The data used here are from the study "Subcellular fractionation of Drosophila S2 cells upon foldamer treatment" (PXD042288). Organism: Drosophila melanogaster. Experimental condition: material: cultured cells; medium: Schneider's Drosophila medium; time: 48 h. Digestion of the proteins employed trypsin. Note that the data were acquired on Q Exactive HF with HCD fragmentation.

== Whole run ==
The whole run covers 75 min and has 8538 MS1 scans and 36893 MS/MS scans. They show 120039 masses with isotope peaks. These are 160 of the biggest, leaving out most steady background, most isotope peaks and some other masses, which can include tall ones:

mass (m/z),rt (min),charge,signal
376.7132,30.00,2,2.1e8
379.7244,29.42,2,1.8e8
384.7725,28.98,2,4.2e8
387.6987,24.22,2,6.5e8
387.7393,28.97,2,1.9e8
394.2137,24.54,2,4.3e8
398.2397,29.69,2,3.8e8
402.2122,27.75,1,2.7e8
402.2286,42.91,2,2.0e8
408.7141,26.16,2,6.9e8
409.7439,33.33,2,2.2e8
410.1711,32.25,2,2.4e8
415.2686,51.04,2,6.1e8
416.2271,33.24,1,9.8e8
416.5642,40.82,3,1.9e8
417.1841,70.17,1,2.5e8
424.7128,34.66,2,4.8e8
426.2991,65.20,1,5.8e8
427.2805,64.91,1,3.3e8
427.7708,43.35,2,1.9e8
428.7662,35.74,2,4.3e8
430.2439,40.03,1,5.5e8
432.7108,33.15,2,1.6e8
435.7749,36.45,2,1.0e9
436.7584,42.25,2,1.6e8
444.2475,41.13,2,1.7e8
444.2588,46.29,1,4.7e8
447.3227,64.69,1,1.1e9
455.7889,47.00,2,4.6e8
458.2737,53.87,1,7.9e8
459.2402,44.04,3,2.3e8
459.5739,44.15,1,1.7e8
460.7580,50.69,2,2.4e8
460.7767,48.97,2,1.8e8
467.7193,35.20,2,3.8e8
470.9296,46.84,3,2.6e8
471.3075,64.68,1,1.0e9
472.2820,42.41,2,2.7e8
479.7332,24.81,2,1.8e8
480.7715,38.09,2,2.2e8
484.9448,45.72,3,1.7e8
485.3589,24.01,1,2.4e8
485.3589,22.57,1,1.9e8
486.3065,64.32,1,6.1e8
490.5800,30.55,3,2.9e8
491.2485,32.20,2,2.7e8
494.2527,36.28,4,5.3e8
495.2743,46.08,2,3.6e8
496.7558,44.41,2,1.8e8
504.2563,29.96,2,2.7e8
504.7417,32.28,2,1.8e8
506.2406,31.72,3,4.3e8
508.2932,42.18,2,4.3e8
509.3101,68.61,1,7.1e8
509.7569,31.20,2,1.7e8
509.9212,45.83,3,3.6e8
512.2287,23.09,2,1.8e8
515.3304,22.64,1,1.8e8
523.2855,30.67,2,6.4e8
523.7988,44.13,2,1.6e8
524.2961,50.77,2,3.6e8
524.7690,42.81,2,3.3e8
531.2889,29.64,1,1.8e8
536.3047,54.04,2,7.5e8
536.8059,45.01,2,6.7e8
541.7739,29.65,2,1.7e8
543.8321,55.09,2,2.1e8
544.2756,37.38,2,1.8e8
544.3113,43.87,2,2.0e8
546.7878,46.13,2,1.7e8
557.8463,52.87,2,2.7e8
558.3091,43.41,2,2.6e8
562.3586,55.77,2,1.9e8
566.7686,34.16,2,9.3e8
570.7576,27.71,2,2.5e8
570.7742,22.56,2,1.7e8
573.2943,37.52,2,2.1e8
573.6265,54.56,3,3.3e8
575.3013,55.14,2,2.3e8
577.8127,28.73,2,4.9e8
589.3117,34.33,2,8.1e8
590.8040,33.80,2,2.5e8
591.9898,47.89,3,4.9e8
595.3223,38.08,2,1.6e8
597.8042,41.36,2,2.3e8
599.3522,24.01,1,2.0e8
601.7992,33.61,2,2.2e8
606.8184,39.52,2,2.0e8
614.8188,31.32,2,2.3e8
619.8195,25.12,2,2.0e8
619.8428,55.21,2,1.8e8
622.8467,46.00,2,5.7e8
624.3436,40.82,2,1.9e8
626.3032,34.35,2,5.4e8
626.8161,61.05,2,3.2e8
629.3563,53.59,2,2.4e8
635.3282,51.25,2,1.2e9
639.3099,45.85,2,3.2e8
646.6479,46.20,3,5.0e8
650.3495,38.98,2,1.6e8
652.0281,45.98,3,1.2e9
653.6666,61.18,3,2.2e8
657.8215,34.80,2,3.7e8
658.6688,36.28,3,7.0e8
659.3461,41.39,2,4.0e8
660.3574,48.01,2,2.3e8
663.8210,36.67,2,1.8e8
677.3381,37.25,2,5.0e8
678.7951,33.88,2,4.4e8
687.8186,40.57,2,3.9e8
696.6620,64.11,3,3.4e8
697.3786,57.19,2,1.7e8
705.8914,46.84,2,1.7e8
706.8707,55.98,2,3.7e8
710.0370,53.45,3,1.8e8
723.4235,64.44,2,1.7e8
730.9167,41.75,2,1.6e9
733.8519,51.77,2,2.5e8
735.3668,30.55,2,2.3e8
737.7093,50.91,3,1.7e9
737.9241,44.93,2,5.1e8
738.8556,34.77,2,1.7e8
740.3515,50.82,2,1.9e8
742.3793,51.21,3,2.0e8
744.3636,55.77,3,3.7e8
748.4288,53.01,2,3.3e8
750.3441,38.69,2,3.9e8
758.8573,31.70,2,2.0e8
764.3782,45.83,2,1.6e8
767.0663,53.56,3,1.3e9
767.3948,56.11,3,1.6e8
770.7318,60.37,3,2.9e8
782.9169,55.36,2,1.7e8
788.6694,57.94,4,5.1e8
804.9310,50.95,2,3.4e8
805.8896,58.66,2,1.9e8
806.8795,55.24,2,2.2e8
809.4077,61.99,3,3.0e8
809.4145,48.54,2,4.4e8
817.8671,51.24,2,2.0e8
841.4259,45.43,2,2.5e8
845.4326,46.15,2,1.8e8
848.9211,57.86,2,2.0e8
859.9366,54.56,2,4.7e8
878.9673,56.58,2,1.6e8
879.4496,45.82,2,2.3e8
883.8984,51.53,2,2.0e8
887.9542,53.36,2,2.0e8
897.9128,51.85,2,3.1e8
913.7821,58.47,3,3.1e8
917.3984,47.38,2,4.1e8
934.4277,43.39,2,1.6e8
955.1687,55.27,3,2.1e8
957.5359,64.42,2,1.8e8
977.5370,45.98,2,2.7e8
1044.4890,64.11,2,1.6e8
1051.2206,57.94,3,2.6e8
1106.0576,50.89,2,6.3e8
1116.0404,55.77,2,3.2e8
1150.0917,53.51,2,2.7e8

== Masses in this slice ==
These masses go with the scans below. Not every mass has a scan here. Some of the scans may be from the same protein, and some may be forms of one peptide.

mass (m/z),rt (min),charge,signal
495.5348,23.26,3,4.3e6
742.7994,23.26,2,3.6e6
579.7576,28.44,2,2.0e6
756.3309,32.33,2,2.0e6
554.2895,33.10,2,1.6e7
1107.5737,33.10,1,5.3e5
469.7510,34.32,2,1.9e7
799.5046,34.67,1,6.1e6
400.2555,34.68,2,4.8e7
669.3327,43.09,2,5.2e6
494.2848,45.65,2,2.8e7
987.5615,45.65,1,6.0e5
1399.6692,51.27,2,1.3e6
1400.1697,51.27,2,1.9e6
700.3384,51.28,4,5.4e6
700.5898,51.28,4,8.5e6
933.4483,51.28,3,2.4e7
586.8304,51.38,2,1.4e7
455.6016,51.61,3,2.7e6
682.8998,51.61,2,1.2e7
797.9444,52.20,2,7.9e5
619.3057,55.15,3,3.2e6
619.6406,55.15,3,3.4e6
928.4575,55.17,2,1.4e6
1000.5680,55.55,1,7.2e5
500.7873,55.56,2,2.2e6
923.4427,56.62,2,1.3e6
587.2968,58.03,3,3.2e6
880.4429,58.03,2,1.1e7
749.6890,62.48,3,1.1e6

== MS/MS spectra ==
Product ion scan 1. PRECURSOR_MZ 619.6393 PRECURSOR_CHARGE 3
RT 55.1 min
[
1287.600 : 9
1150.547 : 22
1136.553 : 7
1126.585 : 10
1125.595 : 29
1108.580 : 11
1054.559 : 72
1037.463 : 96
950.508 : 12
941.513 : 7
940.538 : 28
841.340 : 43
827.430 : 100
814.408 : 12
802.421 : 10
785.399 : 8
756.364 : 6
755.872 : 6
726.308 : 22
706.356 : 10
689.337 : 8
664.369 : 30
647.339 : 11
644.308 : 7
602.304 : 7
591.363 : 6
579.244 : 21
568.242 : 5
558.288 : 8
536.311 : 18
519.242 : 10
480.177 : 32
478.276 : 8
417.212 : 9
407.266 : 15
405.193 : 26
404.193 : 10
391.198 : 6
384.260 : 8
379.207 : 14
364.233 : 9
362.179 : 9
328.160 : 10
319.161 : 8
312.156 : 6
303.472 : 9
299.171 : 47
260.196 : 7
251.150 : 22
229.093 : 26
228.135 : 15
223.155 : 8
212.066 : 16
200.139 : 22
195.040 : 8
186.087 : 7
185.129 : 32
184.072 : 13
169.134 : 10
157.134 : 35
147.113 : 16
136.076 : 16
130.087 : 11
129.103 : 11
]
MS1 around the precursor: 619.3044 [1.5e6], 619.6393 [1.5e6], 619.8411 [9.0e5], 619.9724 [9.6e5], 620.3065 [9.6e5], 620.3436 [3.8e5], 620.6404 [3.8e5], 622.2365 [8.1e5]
Ranked matches:
1) NNVQLHLPVDFVC[+58.0055]GDK isolated at M+1, probability 0.90
Interpreted peaks: 1037.463 y9 | 841.340 y7 | 480.177 y4 | 229.093 b2 | 726.308 y6 | 1150.547 y10 | 579.244 y5 | 147.113 y1 | 212.066 b2-NH3 | 379.207 int(QLH) | 814.408 y14++ | 129.103 y1-H2O | 130.087 y1-NH3 | 706.356 b6 | 328.160 b3 | 802.421 b7-NH3 | 519.242 y9++ | 364.233 int(LHL) | 1287.600 y11 | 319.161 y3 | 689.337 b6-NH3 | 558.288 int(PVDFV) | 478.276 int(VQLH) | 644.308 y11++ | 756.364 y13-NH3++ | 755.872 y13-H2O++ | 312.156 int(PVD)

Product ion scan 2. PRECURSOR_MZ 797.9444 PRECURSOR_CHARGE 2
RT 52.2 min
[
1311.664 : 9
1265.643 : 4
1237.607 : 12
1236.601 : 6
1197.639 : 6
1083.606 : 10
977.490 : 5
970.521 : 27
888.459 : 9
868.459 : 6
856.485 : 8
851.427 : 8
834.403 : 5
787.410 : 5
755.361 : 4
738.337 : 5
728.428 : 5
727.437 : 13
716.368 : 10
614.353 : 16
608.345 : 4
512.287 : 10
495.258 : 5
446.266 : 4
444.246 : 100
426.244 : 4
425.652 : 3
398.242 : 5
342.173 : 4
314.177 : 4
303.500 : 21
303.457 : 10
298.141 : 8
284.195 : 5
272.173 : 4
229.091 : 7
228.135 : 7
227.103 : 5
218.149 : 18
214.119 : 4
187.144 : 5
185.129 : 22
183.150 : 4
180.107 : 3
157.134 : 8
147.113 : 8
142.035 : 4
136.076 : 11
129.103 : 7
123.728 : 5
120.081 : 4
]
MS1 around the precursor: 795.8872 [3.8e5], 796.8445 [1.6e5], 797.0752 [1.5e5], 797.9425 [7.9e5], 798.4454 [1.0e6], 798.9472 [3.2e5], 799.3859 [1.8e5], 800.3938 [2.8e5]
Ranked matches:
1) IAVNNLNELGIPEAK, probability 0.99
Interpreted peaks: 444.246 y4 | 970.521 y9 | 185.129 b2 | 218.149 y2 | 614.353 y6 | 727.437 y7 | 512.287 b5 | 1083.606 y10 | 1311.664 y12 | 856.485 y8 | 851.427 b8-NH3 | 298.141 int(PEA) | 147.113 y1 | 157.134 a2 | 129.103 y1-H2O | 228.135 int(NL) | 229.091 int(NN) | 1197.639 y11 | 868.459 b8 | 495.258 b5-NH3 | 284.195 b3 | 398.242 b4 | 227.103 int(PE) | 608.345 b6-NH3 | 214.119 int(VN)

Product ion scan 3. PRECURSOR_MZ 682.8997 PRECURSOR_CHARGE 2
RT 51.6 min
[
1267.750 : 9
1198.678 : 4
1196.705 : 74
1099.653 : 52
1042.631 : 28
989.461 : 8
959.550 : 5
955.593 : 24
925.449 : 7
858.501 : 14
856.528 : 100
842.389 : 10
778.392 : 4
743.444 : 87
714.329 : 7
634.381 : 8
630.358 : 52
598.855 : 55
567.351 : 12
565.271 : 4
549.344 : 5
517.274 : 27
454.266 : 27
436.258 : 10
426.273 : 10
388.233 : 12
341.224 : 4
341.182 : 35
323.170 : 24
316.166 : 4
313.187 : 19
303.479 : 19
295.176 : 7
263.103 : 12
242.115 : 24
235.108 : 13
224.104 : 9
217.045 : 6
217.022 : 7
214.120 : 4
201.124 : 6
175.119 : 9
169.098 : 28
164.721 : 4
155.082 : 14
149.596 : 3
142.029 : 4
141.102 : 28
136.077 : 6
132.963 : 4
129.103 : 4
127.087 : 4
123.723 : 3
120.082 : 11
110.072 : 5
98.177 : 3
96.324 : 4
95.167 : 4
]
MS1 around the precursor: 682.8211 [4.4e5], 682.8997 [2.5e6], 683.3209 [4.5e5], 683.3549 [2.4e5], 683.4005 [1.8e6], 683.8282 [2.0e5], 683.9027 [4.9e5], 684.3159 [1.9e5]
Ranked matches:
1) PAPGSVILLENVR, probability 0.99
Interpreted peaks: 856.528 y7 | 743.444 y6 | 1196.705 y11 | 598.855 y11++ | 1099.653 y10 | 630.358 y5 | 341.182 int(PGSV) | 169.098 b2 | 1042.631 y9 | 141.102 a2 | 517.274 y4 | 454.266 int(PGSVI) | 955.593 y8 | 242.115 int(PGS) | 323.170 b4 | 155.082 int(PG) | 388.233 y3 | 567.351 int(PGSVIL) | 1267.750 y12 | 224.104 int(PGS-H2O) | 175.119 y1 | 634.381 y12++ | 295.176 a4 | 127.087 int(PG-CO) | 214.120 int(NV)

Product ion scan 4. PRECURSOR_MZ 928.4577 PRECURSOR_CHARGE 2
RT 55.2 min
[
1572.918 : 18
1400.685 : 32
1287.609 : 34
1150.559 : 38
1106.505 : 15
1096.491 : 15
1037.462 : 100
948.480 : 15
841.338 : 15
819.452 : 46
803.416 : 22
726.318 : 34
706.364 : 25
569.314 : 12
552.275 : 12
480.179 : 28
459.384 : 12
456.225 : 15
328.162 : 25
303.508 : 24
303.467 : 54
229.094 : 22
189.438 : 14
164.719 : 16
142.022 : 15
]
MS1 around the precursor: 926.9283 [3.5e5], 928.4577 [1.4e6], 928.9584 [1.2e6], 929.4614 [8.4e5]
Ranked matches:
1) NNVQLHLPVDFVC[+58.0055]GDK, probability 0.90
Interpreted peaks: 1037.462 y9 | 819.452 b7 | 1150.559 y10 | 726.318 y6 | 1287.609 y11 | 1400.685 y12 | 480.179 y4 | 328.162 b3 | 706.364 b6 | 229.094 b2 | 841.338 y7 | 456.225 b4 | 569.314 b5 | 552.275 b5-NH3

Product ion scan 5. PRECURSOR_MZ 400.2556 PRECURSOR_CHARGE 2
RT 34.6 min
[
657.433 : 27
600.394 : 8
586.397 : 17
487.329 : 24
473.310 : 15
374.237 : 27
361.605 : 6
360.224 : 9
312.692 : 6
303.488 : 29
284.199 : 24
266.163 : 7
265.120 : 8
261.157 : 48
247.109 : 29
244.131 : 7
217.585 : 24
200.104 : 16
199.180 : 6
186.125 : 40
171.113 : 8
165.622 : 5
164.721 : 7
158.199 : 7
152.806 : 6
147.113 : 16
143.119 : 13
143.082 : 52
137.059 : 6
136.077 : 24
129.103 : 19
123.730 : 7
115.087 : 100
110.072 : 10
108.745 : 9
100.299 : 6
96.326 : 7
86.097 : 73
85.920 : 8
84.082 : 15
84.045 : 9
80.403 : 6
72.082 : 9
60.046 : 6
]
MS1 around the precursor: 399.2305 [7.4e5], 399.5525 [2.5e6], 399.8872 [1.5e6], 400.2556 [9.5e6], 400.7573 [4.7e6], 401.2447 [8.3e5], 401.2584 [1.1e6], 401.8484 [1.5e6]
Ranked matches:
1) AAGLLLNK, probability 0.99
Interpreted peaks: 115.087 a2 | 86.097 immonium L/I | 143.082 b2 | 261.157 y2 | 657.433 y6 | 374.237 y3 | 284.199 int(GLL) | 487.329 y4 | 129.103 y1-H2O | 147.113 y1 | 200.104 b3 | 84.082 immonium K-NH3 | 143.119 int(GL-CO) | 171.113 int(GL) | 244.131 y2-NH3

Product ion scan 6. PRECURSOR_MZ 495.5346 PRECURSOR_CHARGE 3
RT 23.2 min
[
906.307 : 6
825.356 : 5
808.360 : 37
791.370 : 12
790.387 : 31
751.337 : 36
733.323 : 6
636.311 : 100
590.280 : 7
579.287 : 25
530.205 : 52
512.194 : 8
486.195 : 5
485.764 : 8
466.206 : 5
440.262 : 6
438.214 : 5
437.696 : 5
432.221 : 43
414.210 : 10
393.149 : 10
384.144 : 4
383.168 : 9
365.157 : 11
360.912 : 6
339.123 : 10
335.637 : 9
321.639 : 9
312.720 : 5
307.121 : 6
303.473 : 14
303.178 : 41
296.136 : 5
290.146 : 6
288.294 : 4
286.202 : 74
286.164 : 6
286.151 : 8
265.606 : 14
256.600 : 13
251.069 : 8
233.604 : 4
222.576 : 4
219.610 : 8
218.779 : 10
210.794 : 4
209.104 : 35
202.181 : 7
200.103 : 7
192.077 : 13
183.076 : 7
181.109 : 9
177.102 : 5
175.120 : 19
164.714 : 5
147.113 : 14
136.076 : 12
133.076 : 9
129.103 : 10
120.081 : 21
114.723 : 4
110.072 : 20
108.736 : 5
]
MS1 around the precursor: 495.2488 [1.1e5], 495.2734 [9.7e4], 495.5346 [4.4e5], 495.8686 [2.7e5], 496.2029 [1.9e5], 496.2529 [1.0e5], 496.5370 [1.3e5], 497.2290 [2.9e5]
Ranked matches:
1) AHSSM[Oxidation]M[Oxidation]GDGFEQR, probability 0.99
Interpreted peaks: 636.311 y5 | 530.205 b5 | 432.221 y3 | 303.178 y2 | 808.360 y7 | 751.337 y6 | 209.104 b2 | 579.287 y4 | 120.081 immonium F | 110.072 immonium H | 175.120 y1 | 265.606 b5++ | 256.600 b5-H2O++ | 365.157 b4-H2O | 339.123 b6++ | 414.210 y3-H2O | 181.109 a2 | 383.168 b4 | 512.194 b5-H2O | 286.151 y2-NH3 | 906.307 b9 | 733.323 y6-H2O | 290.146 y4++ | 296.136 b3 | 466.206 b5-CH4SO

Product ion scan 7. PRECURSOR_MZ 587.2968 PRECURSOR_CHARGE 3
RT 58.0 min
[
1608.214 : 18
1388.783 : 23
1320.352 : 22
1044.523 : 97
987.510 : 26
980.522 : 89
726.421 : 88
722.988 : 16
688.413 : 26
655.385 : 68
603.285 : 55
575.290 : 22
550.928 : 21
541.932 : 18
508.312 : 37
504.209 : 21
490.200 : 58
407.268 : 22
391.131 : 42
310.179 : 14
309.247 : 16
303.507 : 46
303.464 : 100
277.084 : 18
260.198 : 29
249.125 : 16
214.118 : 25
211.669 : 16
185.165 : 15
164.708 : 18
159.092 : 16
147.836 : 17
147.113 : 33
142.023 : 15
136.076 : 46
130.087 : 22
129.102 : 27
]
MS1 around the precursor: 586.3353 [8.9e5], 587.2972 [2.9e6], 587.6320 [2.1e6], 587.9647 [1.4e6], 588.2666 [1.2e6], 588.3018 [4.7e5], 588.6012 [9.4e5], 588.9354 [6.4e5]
Ranked matches:
1) VNEM[Oxidation]IIGGGM[Oxidation]AFTFLK, probability 0.99
Interpreted peaks: 1044.523 y10 | 980.522 y10-CH4SO | 726.421 y6 | 655.385 y5 | 490.200 b4 | 603.285 b5 | 391.131 int(NEM[Oxidation]) | 508.312 y4 | 147.113 y1 | 260.198 y2 | 129.102 y1-H2O | 987.510 y9 | 214.118 b2 | 575.290 a5 | 130.087 y1-NH3 | 407.268 y3 | 249.125 int(FT)

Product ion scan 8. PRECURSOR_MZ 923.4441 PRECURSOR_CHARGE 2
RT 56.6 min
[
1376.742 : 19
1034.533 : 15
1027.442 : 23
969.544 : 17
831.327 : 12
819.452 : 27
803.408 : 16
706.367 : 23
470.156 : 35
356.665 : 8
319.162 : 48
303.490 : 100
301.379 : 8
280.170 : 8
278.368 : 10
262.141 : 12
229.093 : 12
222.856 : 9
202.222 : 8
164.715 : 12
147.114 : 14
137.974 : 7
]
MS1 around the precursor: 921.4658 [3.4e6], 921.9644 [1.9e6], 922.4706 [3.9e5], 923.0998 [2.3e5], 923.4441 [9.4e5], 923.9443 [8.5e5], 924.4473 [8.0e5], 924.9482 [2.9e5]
Ranked matches:
1) NNVQLHLPVDFVC[+47.9847]GDK, probability 0.40
Interpreted peaks: 319.162 y3 | 470.156 y4 | 819.452 b7 | 1027.442 y9 | 706.367 b6 | 1376.742 b12 | 147.114 y1 | 831.327 y7 | 262.141 y2 | 229.093 b2

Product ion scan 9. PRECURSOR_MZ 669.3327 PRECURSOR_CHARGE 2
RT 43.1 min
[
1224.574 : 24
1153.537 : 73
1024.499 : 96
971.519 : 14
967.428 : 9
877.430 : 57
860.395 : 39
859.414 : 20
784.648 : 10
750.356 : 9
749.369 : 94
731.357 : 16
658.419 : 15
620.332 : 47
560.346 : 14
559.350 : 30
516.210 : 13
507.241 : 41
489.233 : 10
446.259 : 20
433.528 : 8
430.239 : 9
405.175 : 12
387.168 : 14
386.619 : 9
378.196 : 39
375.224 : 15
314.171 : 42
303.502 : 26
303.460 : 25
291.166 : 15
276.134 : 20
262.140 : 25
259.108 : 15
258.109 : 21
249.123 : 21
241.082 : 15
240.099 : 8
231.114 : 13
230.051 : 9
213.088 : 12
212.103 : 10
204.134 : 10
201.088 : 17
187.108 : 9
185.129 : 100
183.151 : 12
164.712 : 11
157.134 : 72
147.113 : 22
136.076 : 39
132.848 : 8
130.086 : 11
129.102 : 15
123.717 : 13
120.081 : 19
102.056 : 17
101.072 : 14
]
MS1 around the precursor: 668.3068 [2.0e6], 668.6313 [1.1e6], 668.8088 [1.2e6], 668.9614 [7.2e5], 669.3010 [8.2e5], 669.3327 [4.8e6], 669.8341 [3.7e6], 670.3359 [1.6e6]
Ranked matches:
1) LAEFQELESSGK, probability 0.99
Interpreted peaks: 185.129 b2 | 1024.499 y9 | 749.369 y7 | 1153.537 y10 | 157.134 a2 | 877.430 y8 | 620.332 y6 | 314.171 b3 | 507.241 y5 | 378.196 y4 | 860.395 y8-NH3 | 1224.574 y11 | 147.113 y1 | 258.109 int(QE) | 859.414 y8-H2O | 276.134 int(FQ) | 120.081 immonium F | 102.056 immonium E | 201.088 int(AE) | 731.357 y7-H2O | 291.166 y3 | 129.102 y1-H2O | 101.072 immonium Q | 387.168 int(EFQ-H2O) | 405.175 int(EFQ) | 130.086 y1-NH3 | 489.233 y5-H2O | 204.134 y2 | 187.108 y2-NH3 | 240.099 int(QE-H2O)

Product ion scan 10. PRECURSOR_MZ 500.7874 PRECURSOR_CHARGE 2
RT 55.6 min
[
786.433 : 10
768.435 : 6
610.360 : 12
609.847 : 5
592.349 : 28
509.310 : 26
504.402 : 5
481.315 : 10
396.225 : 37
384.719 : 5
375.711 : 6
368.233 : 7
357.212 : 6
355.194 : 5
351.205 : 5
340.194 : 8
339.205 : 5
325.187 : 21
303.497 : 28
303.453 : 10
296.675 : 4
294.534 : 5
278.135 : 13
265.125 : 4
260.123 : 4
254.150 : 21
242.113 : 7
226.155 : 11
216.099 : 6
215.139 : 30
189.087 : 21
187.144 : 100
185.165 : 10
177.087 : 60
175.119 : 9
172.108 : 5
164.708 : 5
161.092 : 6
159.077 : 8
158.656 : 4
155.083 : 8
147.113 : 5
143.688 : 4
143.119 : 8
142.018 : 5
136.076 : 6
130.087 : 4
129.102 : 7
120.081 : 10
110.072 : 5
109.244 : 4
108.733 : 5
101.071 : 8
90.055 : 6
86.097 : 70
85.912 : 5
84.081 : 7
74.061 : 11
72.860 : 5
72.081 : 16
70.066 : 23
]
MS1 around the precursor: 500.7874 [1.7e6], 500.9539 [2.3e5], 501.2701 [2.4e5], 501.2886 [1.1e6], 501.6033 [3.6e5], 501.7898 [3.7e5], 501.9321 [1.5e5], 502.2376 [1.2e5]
Ranked matches:
1) TLPGVAALTSA, probability 0.99
Interpreted peaks: 187.144 a2 | 86.097 immonium L/I | 177.087 y2 | 396.225 int(PGVAA) | 215.139 b2 | 592.349 b7-H2O | 509.310 int(PGVAAL) | 70.066 immonium P | 325.187 int(PGVA) | 254.150 int(PGV) | 189.087 int(TS) | 72.081 immonium V | 278.135 y3 | 610.360 b7 | 74.061 a1 | 786.433 y9 | 159.077 y2-H2O | 155.083 int(PG) | 357.212 int(AALT) | 90.055 y1 | 161.092 int(TS-CO) | 768.435 y9-H2O | 351.205 b4-H2O | 260.123 y3-H2O

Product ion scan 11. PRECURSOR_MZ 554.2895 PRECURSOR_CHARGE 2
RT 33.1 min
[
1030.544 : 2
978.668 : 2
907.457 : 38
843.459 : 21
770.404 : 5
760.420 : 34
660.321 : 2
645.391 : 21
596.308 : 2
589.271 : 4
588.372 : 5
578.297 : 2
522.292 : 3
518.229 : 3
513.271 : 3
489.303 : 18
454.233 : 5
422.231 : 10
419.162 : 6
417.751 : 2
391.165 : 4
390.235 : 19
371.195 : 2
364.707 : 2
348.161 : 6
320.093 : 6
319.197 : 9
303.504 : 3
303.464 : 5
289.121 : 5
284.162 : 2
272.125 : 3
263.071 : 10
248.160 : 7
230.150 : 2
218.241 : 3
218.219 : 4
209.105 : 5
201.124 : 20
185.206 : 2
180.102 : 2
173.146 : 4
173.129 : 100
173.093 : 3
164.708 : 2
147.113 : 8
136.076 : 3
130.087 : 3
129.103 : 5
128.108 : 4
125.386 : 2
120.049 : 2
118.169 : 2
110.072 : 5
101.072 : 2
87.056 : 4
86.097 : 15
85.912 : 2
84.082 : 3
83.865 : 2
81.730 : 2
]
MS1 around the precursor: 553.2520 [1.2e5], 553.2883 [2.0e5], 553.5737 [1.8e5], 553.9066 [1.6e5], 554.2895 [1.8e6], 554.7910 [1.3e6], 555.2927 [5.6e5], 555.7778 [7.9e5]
Ranked matches:
1) SIM[Oxidation]DGVVAATK, probability 0.99
Interpreted peaks: 173.129 a2 | 907.457 y9 | 760.420 y8 | 843.459 y9-CH4SO | 645.391 y7 | 201.124 b2 | 390.235 y4 | 489.303 y5 | 86.097 immonium L/I | 263.071 int(M[Oxidation]D) | 422.231 y9-CH4SO++ | 319.197 y3 | 147.113 y1 | 248.160 y2 | 348.161 b3 | 419.162 int(M[Oxidation]DGV) | 320.093 int(M[Oxidation]DG) | 454.233 y9++ | 129.103 y1-H2O | 588.372 y6 | 84.082 immonium K-NH3 | 522.292 parent-CH4SO++ | 130.087 y1-NH3 | 272.125 int(DGV) | 173.093 int(AT) | 371.195 int(DGVV) | 230.150 y2-H2O | 284.162 b3-CH4SO

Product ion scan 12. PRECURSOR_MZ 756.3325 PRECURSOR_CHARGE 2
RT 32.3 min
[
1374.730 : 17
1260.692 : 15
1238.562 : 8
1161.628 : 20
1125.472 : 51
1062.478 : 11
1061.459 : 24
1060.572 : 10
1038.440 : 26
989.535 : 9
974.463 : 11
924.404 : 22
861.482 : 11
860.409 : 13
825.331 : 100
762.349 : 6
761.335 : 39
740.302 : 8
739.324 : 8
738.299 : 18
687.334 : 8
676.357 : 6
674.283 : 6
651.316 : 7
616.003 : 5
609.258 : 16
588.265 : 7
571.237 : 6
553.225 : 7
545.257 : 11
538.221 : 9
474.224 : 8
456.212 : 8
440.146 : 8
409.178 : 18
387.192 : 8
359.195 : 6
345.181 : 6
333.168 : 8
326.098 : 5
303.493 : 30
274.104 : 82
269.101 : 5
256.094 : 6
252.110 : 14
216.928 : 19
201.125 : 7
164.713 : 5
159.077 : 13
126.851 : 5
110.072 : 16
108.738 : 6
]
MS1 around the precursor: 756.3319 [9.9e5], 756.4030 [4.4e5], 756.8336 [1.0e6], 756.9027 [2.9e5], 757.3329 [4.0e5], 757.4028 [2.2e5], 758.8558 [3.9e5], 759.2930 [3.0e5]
Ranked matches:
1) TGDLSNVSEAEM[Oxidation]DK, probability 0.99
Interpreted peaks: 825.331 y7 | 274.104 b3 | 1125.472 y10 | 761.335 y7-CH4SO | 1038.440 y9 | 924.404 y8 | 738.299 y6 | 409.178 y3 | 609.258 y5 | 159.077 b2 | 860.409 y8-CH4SO | 545.257 y5-CH4SO | 538.221 y4 | 687.334 b7 | 474.224 b5 | 1238.562 y11 | 456.212 b5-H2O | 387.192 b4 | 588.265 b6 | 201.125 int(LS) | 571.237 b6-NH3 | 359.195 a4 | 256.094 b3-H2O | 345.181 y3-CH4SO

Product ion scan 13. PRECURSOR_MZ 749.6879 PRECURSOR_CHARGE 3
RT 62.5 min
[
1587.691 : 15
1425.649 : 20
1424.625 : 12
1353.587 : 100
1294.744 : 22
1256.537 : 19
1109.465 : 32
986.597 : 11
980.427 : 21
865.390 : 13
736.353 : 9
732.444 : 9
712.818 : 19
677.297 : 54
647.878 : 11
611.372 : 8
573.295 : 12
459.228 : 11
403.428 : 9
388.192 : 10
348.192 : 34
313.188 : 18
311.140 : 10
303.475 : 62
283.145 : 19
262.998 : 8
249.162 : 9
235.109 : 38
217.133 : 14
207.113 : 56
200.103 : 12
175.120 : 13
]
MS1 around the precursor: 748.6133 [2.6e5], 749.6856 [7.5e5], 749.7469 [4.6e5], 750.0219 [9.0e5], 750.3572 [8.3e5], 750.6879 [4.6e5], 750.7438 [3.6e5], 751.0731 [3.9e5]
Ranked matches:
1) SFLAQLYAPFEDEYNFHR, probability 0.99
Interpreted peaks: 1353.587 y10 | 207.113 a2 | 677.297 y10++ | 235.109 b2 | 348.192 b3 | 1109.465 y8 | 980.427 y7 | 1256.537 y9 | 712.818 y11++ | 313.188 int(LAQ) | 1587.691 y12 | 175.120 y1 | 865.390 y6 | 1424.625 y11 | 573.295 y4 | 200.103 int(AQ) | 736.353 y5

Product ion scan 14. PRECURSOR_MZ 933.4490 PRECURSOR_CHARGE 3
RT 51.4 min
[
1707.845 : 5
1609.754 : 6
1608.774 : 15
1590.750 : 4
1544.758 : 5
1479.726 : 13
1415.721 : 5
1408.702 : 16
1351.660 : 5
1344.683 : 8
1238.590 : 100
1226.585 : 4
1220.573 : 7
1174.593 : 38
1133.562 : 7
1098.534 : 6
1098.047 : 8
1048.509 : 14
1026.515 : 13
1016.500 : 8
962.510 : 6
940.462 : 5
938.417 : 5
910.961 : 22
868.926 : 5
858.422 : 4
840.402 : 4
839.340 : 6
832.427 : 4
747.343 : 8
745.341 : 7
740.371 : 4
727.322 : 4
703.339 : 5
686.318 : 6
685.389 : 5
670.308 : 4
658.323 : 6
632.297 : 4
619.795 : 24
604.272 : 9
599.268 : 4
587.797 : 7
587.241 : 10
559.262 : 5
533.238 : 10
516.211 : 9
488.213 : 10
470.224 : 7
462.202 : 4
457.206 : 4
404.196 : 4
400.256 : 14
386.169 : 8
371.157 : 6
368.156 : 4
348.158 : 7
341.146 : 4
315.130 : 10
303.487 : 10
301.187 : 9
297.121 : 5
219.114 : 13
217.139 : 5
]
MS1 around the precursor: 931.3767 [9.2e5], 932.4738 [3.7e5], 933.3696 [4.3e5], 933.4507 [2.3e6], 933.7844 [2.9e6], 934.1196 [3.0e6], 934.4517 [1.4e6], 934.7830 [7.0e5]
Ranked matches:
1) FAENAAVSEATVEAGIPDGHM[Oxidation]GLDVGPK, probability 0.99
Interpreted peaks: 1238.590 y12 | 1174.593 y12-CH4SO | 619.795 y12++ | 1408.702 y14 | 1608.774 y16 | 1048.509 y21++ | 400.256 y4 | 1026.515 y10 | 219.114 b2 | 1479.726 y15 | 587.241 b6-NH3 | 533.238 b5 | 315.130 int(AEN) | 604.272 b6 | 301.187 y3 | 516.211 b5-NH3 | 1098.047 y22++ | 386.169 int(AENA) | 1016.500 y21-CH4SO++ | 348.158 b3 | 1220.573 y12-H2O | 587.797 y12-CH4SO++ | 1133.562 y23++ | 686.318 b7-NH3 | 962.510 y10-CH4SO | 685.389 y7 | 703.339 b7 | 1351.660 y13 | 1707.845 y17 | 940.462 y19++ | 297.121 int(AEN-H2O) | 832.427 y8 | 740.371 y15++ | 1590.750 y16-H2O | 462.202 b4

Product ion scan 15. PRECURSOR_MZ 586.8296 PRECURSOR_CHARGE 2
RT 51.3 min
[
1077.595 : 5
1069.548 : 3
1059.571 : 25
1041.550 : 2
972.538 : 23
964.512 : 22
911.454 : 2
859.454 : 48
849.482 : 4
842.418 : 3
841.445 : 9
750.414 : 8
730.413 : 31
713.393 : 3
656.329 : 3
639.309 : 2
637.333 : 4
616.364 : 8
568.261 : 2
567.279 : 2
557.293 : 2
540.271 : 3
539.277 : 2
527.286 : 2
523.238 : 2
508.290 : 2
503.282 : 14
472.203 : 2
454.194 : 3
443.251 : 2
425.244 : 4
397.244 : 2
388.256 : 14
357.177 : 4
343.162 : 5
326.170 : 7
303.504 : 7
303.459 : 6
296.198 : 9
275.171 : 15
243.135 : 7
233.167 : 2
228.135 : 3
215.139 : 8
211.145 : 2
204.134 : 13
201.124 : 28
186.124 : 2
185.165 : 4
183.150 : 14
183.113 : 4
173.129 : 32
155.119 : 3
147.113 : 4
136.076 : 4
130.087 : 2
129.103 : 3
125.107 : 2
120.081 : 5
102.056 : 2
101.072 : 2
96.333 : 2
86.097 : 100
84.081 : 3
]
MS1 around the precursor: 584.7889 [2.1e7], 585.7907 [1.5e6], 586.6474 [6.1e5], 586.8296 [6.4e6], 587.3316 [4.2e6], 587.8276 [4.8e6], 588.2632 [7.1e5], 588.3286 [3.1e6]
Ranked matches:
1) LSIENLDLAGK, probability 0.99
Interpreted peaks: 86.097 immonium L/I | 859.454 y8 | 173.129 a2 | 730.413 y7 | 201.124 b2 | 1059.571 y10 | 972.538 y9 | 275.171 y3 | 503.282 y5 | 388.256 y4 | 204.134 y2 | 296.198 b3-H2O | 841.445 y8-H2O | 215.139 int(IE-CO) | 616.364 y6 | 243.135 int(IE) | 343.162 int(NLD) | 425.244 b4-H2O | 357.177 int(IEN) | 183.113 b2-H2O | 147.113 y1 | 228.135 int(NL) | 129.103 y1-H2O | 84.081 immonium K-NH3 | 540.271 b5-NH3 | 472.203 int(ENLD) | 186.124 y2-H2O | 1041.550 y10-H2O | 557.293 b5 | 102.056 immonium E | 443.251 b4 | 130.087 y1-NH3

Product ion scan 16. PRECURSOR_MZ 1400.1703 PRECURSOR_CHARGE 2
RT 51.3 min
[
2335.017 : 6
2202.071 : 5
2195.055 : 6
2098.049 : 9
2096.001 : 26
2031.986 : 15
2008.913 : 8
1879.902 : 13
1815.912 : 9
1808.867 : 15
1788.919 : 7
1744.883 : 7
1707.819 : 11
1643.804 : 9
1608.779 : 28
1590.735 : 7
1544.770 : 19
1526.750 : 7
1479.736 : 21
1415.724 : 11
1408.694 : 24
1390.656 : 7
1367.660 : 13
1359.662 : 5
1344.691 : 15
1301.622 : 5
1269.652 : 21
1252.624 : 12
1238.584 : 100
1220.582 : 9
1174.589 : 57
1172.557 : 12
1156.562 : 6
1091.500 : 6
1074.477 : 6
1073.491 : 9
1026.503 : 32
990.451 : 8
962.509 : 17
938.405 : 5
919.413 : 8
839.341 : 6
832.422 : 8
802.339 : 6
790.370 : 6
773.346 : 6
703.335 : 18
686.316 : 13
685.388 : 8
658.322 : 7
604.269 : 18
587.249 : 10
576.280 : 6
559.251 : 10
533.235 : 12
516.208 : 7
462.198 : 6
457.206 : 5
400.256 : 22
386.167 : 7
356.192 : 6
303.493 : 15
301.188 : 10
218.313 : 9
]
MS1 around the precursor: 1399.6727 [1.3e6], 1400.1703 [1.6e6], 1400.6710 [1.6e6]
Ranked matches:
1) FAENAAVSEATVEAGIPDGHM[Oxidation]GLDVGPK isolated at M+1, probability 0.99
Interpreted peaks: 1238.584 y12 | 1174.589 y12-CH4SO | 1026.503 y10 | 1608.779 y16 | 2096.001 y21 | 1408.694 y14 | 400.256 y4 | 1479.736 y15 | 1544.770 y16-CH4SO | 703.335 b7 | 604.269 b6 | 962.509 y10-CH4SO | 2031.986 y21-CH4SO | 1808.867 y18 | 1344.691 y14-CH4SO | 686.316 b7-NH3 | 1879.902 y19 | 533.235 b5 | 1172.557 b12-H2O | 1707.819 y17 | 1415.724 y15-CH4SO | 301.188 y3 | 587.249 b6-NH3 | 1815.912 y19-CH4SO | 1073.491 b11-H2O | 1220.582 y12-H2O | 832.422 y8 | 685.388 y7 | 990.451 b10 | 919.413 b9 | 1390.656 b14 | 516.208 b5-NH3 | 1744.883 y18-CH4SO | 1590.735 y16-H2O | 386.167 int(AENA) | 576.280 a6 | 1074.477 b11-NH3 | 462.198 b4 | 356.192 int(NAAV) | 1091.500 b11 | 790.370 b8 | 2195.055 y22 | 773.346 b8-NH3 | 1301.622 b13-H2O

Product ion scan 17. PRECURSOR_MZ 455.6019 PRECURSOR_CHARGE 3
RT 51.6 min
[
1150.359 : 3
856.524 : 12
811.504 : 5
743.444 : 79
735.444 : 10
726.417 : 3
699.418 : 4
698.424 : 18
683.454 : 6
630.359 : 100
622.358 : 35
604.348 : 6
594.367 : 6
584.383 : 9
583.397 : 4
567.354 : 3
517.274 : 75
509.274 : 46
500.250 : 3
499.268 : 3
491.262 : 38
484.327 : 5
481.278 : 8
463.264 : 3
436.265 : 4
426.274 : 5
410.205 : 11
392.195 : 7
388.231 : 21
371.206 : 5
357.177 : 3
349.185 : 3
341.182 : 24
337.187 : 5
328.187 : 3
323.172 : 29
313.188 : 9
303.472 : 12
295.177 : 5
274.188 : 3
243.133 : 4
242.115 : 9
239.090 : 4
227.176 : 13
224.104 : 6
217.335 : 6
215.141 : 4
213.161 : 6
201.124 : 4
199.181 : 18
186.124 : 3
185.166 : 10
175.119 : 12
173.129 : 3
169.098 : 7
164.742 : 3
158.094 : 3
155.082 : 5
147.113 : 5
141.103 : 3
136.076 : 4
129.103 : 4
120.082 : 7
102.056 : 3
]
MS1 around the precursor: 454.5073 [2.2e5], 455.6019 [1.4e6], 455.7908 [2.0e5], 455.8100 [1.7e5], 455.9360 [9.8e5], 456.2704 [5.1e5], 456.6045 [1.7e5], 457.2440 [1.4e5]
Same neutral mass as scan 3, in a different charge state and at about the same time. Recurring here: scan 3's b2, b4, y1, y3, y4, y5, y6 and y7.
Ranked matches:
1) PAPGSVILLENVR, probability 0.99
Interpreted peaks: 630.359 y5 | 743.444 y6 | 517.274 y4 | 509.274 b6 | 491.262 b6-H2O | 622.358 b7 | 323.172 b4 | 341.182 int(PGSV) | 388.231 y3 | 199.181 int(IL-CO) | 227.176 int(IL) | 175.119 y1 | 856.524 y7 | 410.205 b5 | 735.444 b8 | 185.166 int(VI-CO) | 242.115 int(PGS) | 481.278 a6 | 169.098 b2 | 392.195 b5-H2O | 594.367 a7 | 604.348 b7-H2O | 213.161 int(VI) | 224.104 int(PGS-H2O) | 295.177 a4 | 155.082 int(PG) | 371.206 y3-NH3 | 215.141 int(LE-CO) | 243.133 int(LE) | 726.417 y6-NH3 | 567.354 int(PGSVIL) | 141.103 a2 | 102.056 immonium E | 274.188 y2 | 499.268 y4-H2O | 357.177 int(LEN) | 500.250 y4-NH3 | 158.094 y1-NH3

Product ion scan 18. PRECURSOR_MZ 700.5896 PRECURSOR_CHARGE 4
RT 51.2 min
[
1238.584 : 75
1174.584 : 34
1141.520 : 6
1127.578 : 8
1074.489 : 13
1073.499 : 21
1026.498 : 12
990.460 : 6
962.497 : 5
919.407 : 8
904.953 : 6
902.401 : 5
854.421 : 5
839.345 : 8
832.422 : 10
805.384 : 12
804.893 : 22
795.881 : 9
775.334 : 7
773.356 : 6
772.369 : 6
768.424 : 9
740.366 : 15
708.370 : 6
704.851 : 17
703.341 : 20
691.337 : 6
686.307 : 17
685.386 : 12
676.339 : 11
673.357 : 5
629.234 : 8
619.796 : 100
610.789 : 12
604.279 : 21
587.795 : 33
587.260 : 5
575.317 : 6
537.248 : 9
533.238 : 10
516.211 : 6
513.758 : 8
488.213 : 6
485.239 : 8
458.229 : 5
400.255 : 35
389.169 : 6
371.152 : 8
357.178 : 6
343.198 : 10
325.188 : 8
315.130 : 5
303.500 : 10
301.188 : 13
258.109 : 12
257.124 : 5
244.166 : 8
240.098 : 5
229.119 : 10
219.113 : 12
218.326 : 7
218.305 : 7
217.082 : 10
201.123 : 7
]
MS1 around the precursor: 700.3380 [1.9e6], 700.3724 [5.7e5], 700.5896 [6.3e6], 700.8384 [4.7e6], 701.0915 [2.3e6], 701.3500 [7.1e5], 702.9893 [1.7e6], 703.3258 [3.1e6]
Ranked matches:
1) FAENAAVSEATVEAGIPDGHM[Oxidation]GLDVGPK isolated at M+1, probability 0.99
Interpreted peaks: 619.796 y12++ | 1238.584 y12 | 400.255 y4 | 1174.584 y12-CH4SO | 587.795 y12-CH4SO++ | 804.893 y16++ | 1073.499 b11-H2O | 604.279 b6 | 703.341 b7 | 686.307 b7-NH3 | 704.851 y14++ | 740.366 y15++ | 1074.489 b11-NH3 | 301.188 y3 | 685.386 y7 | 219.113 b2 | 1026.498 y10 | 258.109 int(EAG) | 610.789 y12-H2O++ | 676.339 y13++ | 832.422 y8 | 533.238 b5 | 343.198 y7++ | 217.082 int(SE) | 229.119 int(VE) | 768.424 y8-CH4SO | 795.881 y16-H2O++ | 244.166 y2 | 485.239 y9++ | 513.758 y10++ | 919.407 b9 | 201.123 int(TV) | 773.356 b8-NH3 | 708.370 y15-CH4SO++ | 990.460 b10 | 516.211 b5-NH3 | 772.369 b8-H2O | 357.178 int(VEAG) | 904.953 y18++ | 1141.520 y11 | 389.169 int(SEAT) | 315.130 int(AEN) | 902.401 b9-NH3 | 854.421 y17++ | 257.124 int(NAA) | 240.098 int(EAG-H2O)

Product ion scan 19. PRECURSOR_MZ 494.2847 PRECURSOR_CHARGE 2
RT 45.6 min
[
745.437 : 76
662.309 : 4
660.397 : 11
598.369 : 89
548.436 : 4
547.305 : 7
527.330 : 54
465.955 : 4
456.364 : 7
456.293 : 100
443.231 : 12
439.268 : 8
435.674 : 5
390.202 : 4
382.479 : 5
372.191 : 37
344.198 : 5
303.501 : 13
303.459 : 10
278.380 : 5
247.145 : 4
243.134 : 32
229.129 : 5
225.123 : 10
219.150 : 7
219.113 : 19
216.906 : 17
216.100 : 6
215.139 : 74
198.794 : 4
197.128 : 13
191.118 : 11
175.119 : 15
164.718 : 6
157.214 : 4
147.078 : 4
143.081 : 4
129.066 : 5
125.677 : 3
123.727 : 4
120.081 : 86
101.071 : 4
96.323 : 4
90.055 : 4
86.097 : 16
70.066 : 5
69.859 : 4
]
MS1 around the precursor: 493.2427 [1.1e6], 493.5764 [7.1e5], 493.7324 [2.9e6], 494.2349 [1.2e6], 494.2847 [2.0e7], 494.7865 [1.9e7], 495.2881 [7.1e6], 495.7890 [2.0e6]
Ranked matches:
1) ELFAAPIAR, probability 0.99
Interpreted peaks: 456.293 y4 | 598.369 y6 | 120.081 immonium F | 745.437 y7 | 215.139 a2 | 527.330 y5 | 372.191 b3-H2O | 243.134 b2 | 219.113 int(FA) | 86.097 immonium L/I | 175.119 y1 | 443.231 b4-H2O | 191.118 int(FA-CO) | 225.123 b2-H2O | 439.268 y4-NH3 | 229.129 y2-NH3 | 70.066 immonium P | 390.202 b3 | 143.081 int(AA)

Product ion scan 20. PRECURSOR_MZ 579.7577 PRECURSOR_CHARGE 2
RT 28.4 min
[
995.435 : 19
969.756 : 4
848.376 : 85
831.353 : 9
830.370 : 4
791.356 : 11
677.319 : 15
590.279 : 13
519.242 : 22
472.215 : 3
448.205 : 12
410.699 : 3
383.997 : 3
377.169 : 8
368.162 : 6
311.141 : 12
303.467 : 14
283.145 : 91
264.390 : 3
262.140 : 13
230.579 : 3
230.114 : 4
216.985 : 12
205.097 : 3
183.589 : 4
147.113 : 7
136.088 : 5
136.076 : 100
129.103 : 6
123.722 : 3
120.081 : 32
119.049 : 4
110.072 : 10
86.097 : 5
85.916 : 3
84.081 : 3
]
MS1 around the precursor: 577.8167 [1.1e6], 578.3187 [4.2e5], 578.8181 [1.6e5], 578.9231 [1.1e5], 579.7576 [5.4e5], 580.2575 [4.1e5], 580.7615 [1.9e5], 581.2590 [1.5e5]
Ranked matches:
1) YFGNSAAADDK, probability 0.99
Interpreted peaks: 136.076 immonium Y | 283.145 a2 | 848.376 y9 | 120.081 immonium F | 519.242 y5 | 995.435 y10 | 677.319 y7 | 590.279 y6 | 262.140 y2 | 311.141 b2 | 448.205 y4 | 791.356 y8 | 831.353 y9-NH3 | 377.169 y3 | 147.113 y1 | 129.103 y1-H2O | 368.162 b3 | 830.370 y9-H2O | 230.114 int(SAA) | 84.081 immonium K-NH3 | 205.097 int(FG)

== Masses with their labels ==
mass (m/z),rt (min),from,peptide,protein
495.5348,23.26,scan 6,AHSSM[Oxidation]M[Oxidation]GDGFEQR,Pgk
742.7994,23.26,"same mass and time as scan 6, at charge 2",AHSSM[Oxidation]M[Oxidation]GDGFEQR,Pgk
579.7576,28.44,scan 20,YFGNSAAADDK,Zfrp8-RA
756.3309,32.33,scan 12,TGDLSNVSEAEM[Oxidation]DK,Zfrp8-RA
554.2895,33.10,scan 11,SIM[Oxidation]DGVVAATK,Pgk
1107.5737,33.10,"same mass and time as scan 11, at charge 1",SIM[Oxidation]DGVVAATK,Pgk
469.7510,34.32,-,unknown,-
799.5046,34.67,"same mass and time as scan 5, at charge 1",AAGLLLNK,Pgk
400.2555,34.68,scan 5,AAGLLLNK,Pgk
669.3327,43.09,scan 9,LAEFQELESSGK,Zfrp8-RA
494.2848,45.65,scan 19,ELFAAPIAR,Pgk
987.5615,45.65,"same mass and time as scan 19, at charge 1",ELFAAPIAR,Pgk
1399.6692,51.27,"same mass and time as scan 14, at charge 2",FAENAAVSEATVEAGIPDGHM[Oxidation]GLDVGPK,Pgk
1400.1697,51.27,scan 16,FAENAAVSEATVEAGIPDGHM[Oxidation]GLDVGPK isolated at M+1,Pgk
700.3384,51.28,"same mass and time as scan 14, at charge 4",FAENAAVSEATVEAGIPDGHM[Oxidation]GLDVGPK,Pgk
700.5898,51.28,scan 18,FAENAAVSEATVEAGIPDGHM[Oxidation]GLDVGPK isolated at M+1,Pgk
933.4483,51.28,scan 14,FAENAAVSEATVEAGIPDGHM[Oxidation]GLDVGPK,Pgk
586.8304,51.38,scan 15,LSIENLDLAGK,Pgk
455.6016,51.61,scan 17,PAPGSVILLENVR,Pgk
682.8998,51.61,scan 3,PAPGSVILLENVR,Pgk
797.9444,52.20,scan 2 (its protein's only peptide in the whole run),IAVNNLNELGIPEAK,pav (rests on one peptide)
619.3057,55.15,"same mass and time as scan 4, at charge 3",NNVQLHLPVDFVC[+58.0055]GDK,Pgk
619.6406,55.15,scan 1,NNVQLHLPVDFVC[+58.0055]GDK isolated at M+1,Pgk
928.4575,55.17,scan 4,NNVQLHLPVDFVC[+58.0055]GDK,Pgk
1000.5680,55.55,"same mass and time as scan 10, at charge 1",TLPGVAALTSA,Pgk
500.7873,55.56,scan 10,TLPGVAALTSA,Pgk
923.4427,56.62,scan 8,NNVQLHLPVDFVC[+47.9847]GDK (only a guess),"Pgk, if the peptide is right"
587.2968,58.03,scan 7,VNEM[Oxidation]IIGGGM[Oxidation]AFTFLK,Pgk
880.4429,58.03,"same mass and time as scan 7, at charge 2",VNEM[Oxidation]IIGGGM[Oxidation]AFTFLK,Pgk
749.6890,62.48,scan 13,SFLAQLYAPFEDEYNFHR,Zfrp8-RA

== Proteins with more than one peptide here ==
- Scans 1, 3, 4, 5, 6, 7, 10, 11, 14, 15, 16, 17, 18 and 19: 10 peptides of Phosphoglycerate kinase (Pgk, Q01604). These scans cover residues 6-16, 109-121, 170-190, 229-244, 274-317, 320-328, 352-362 and 405-415 of its 415 residues. Scan 8 may belong here too.
- Scans 9, 12, 13 and 20: 4 peptides of FI09725p (Zfrp8-RA, B5RJG8). These scans cover residues 57-74 and 208-244 of its 350 residues.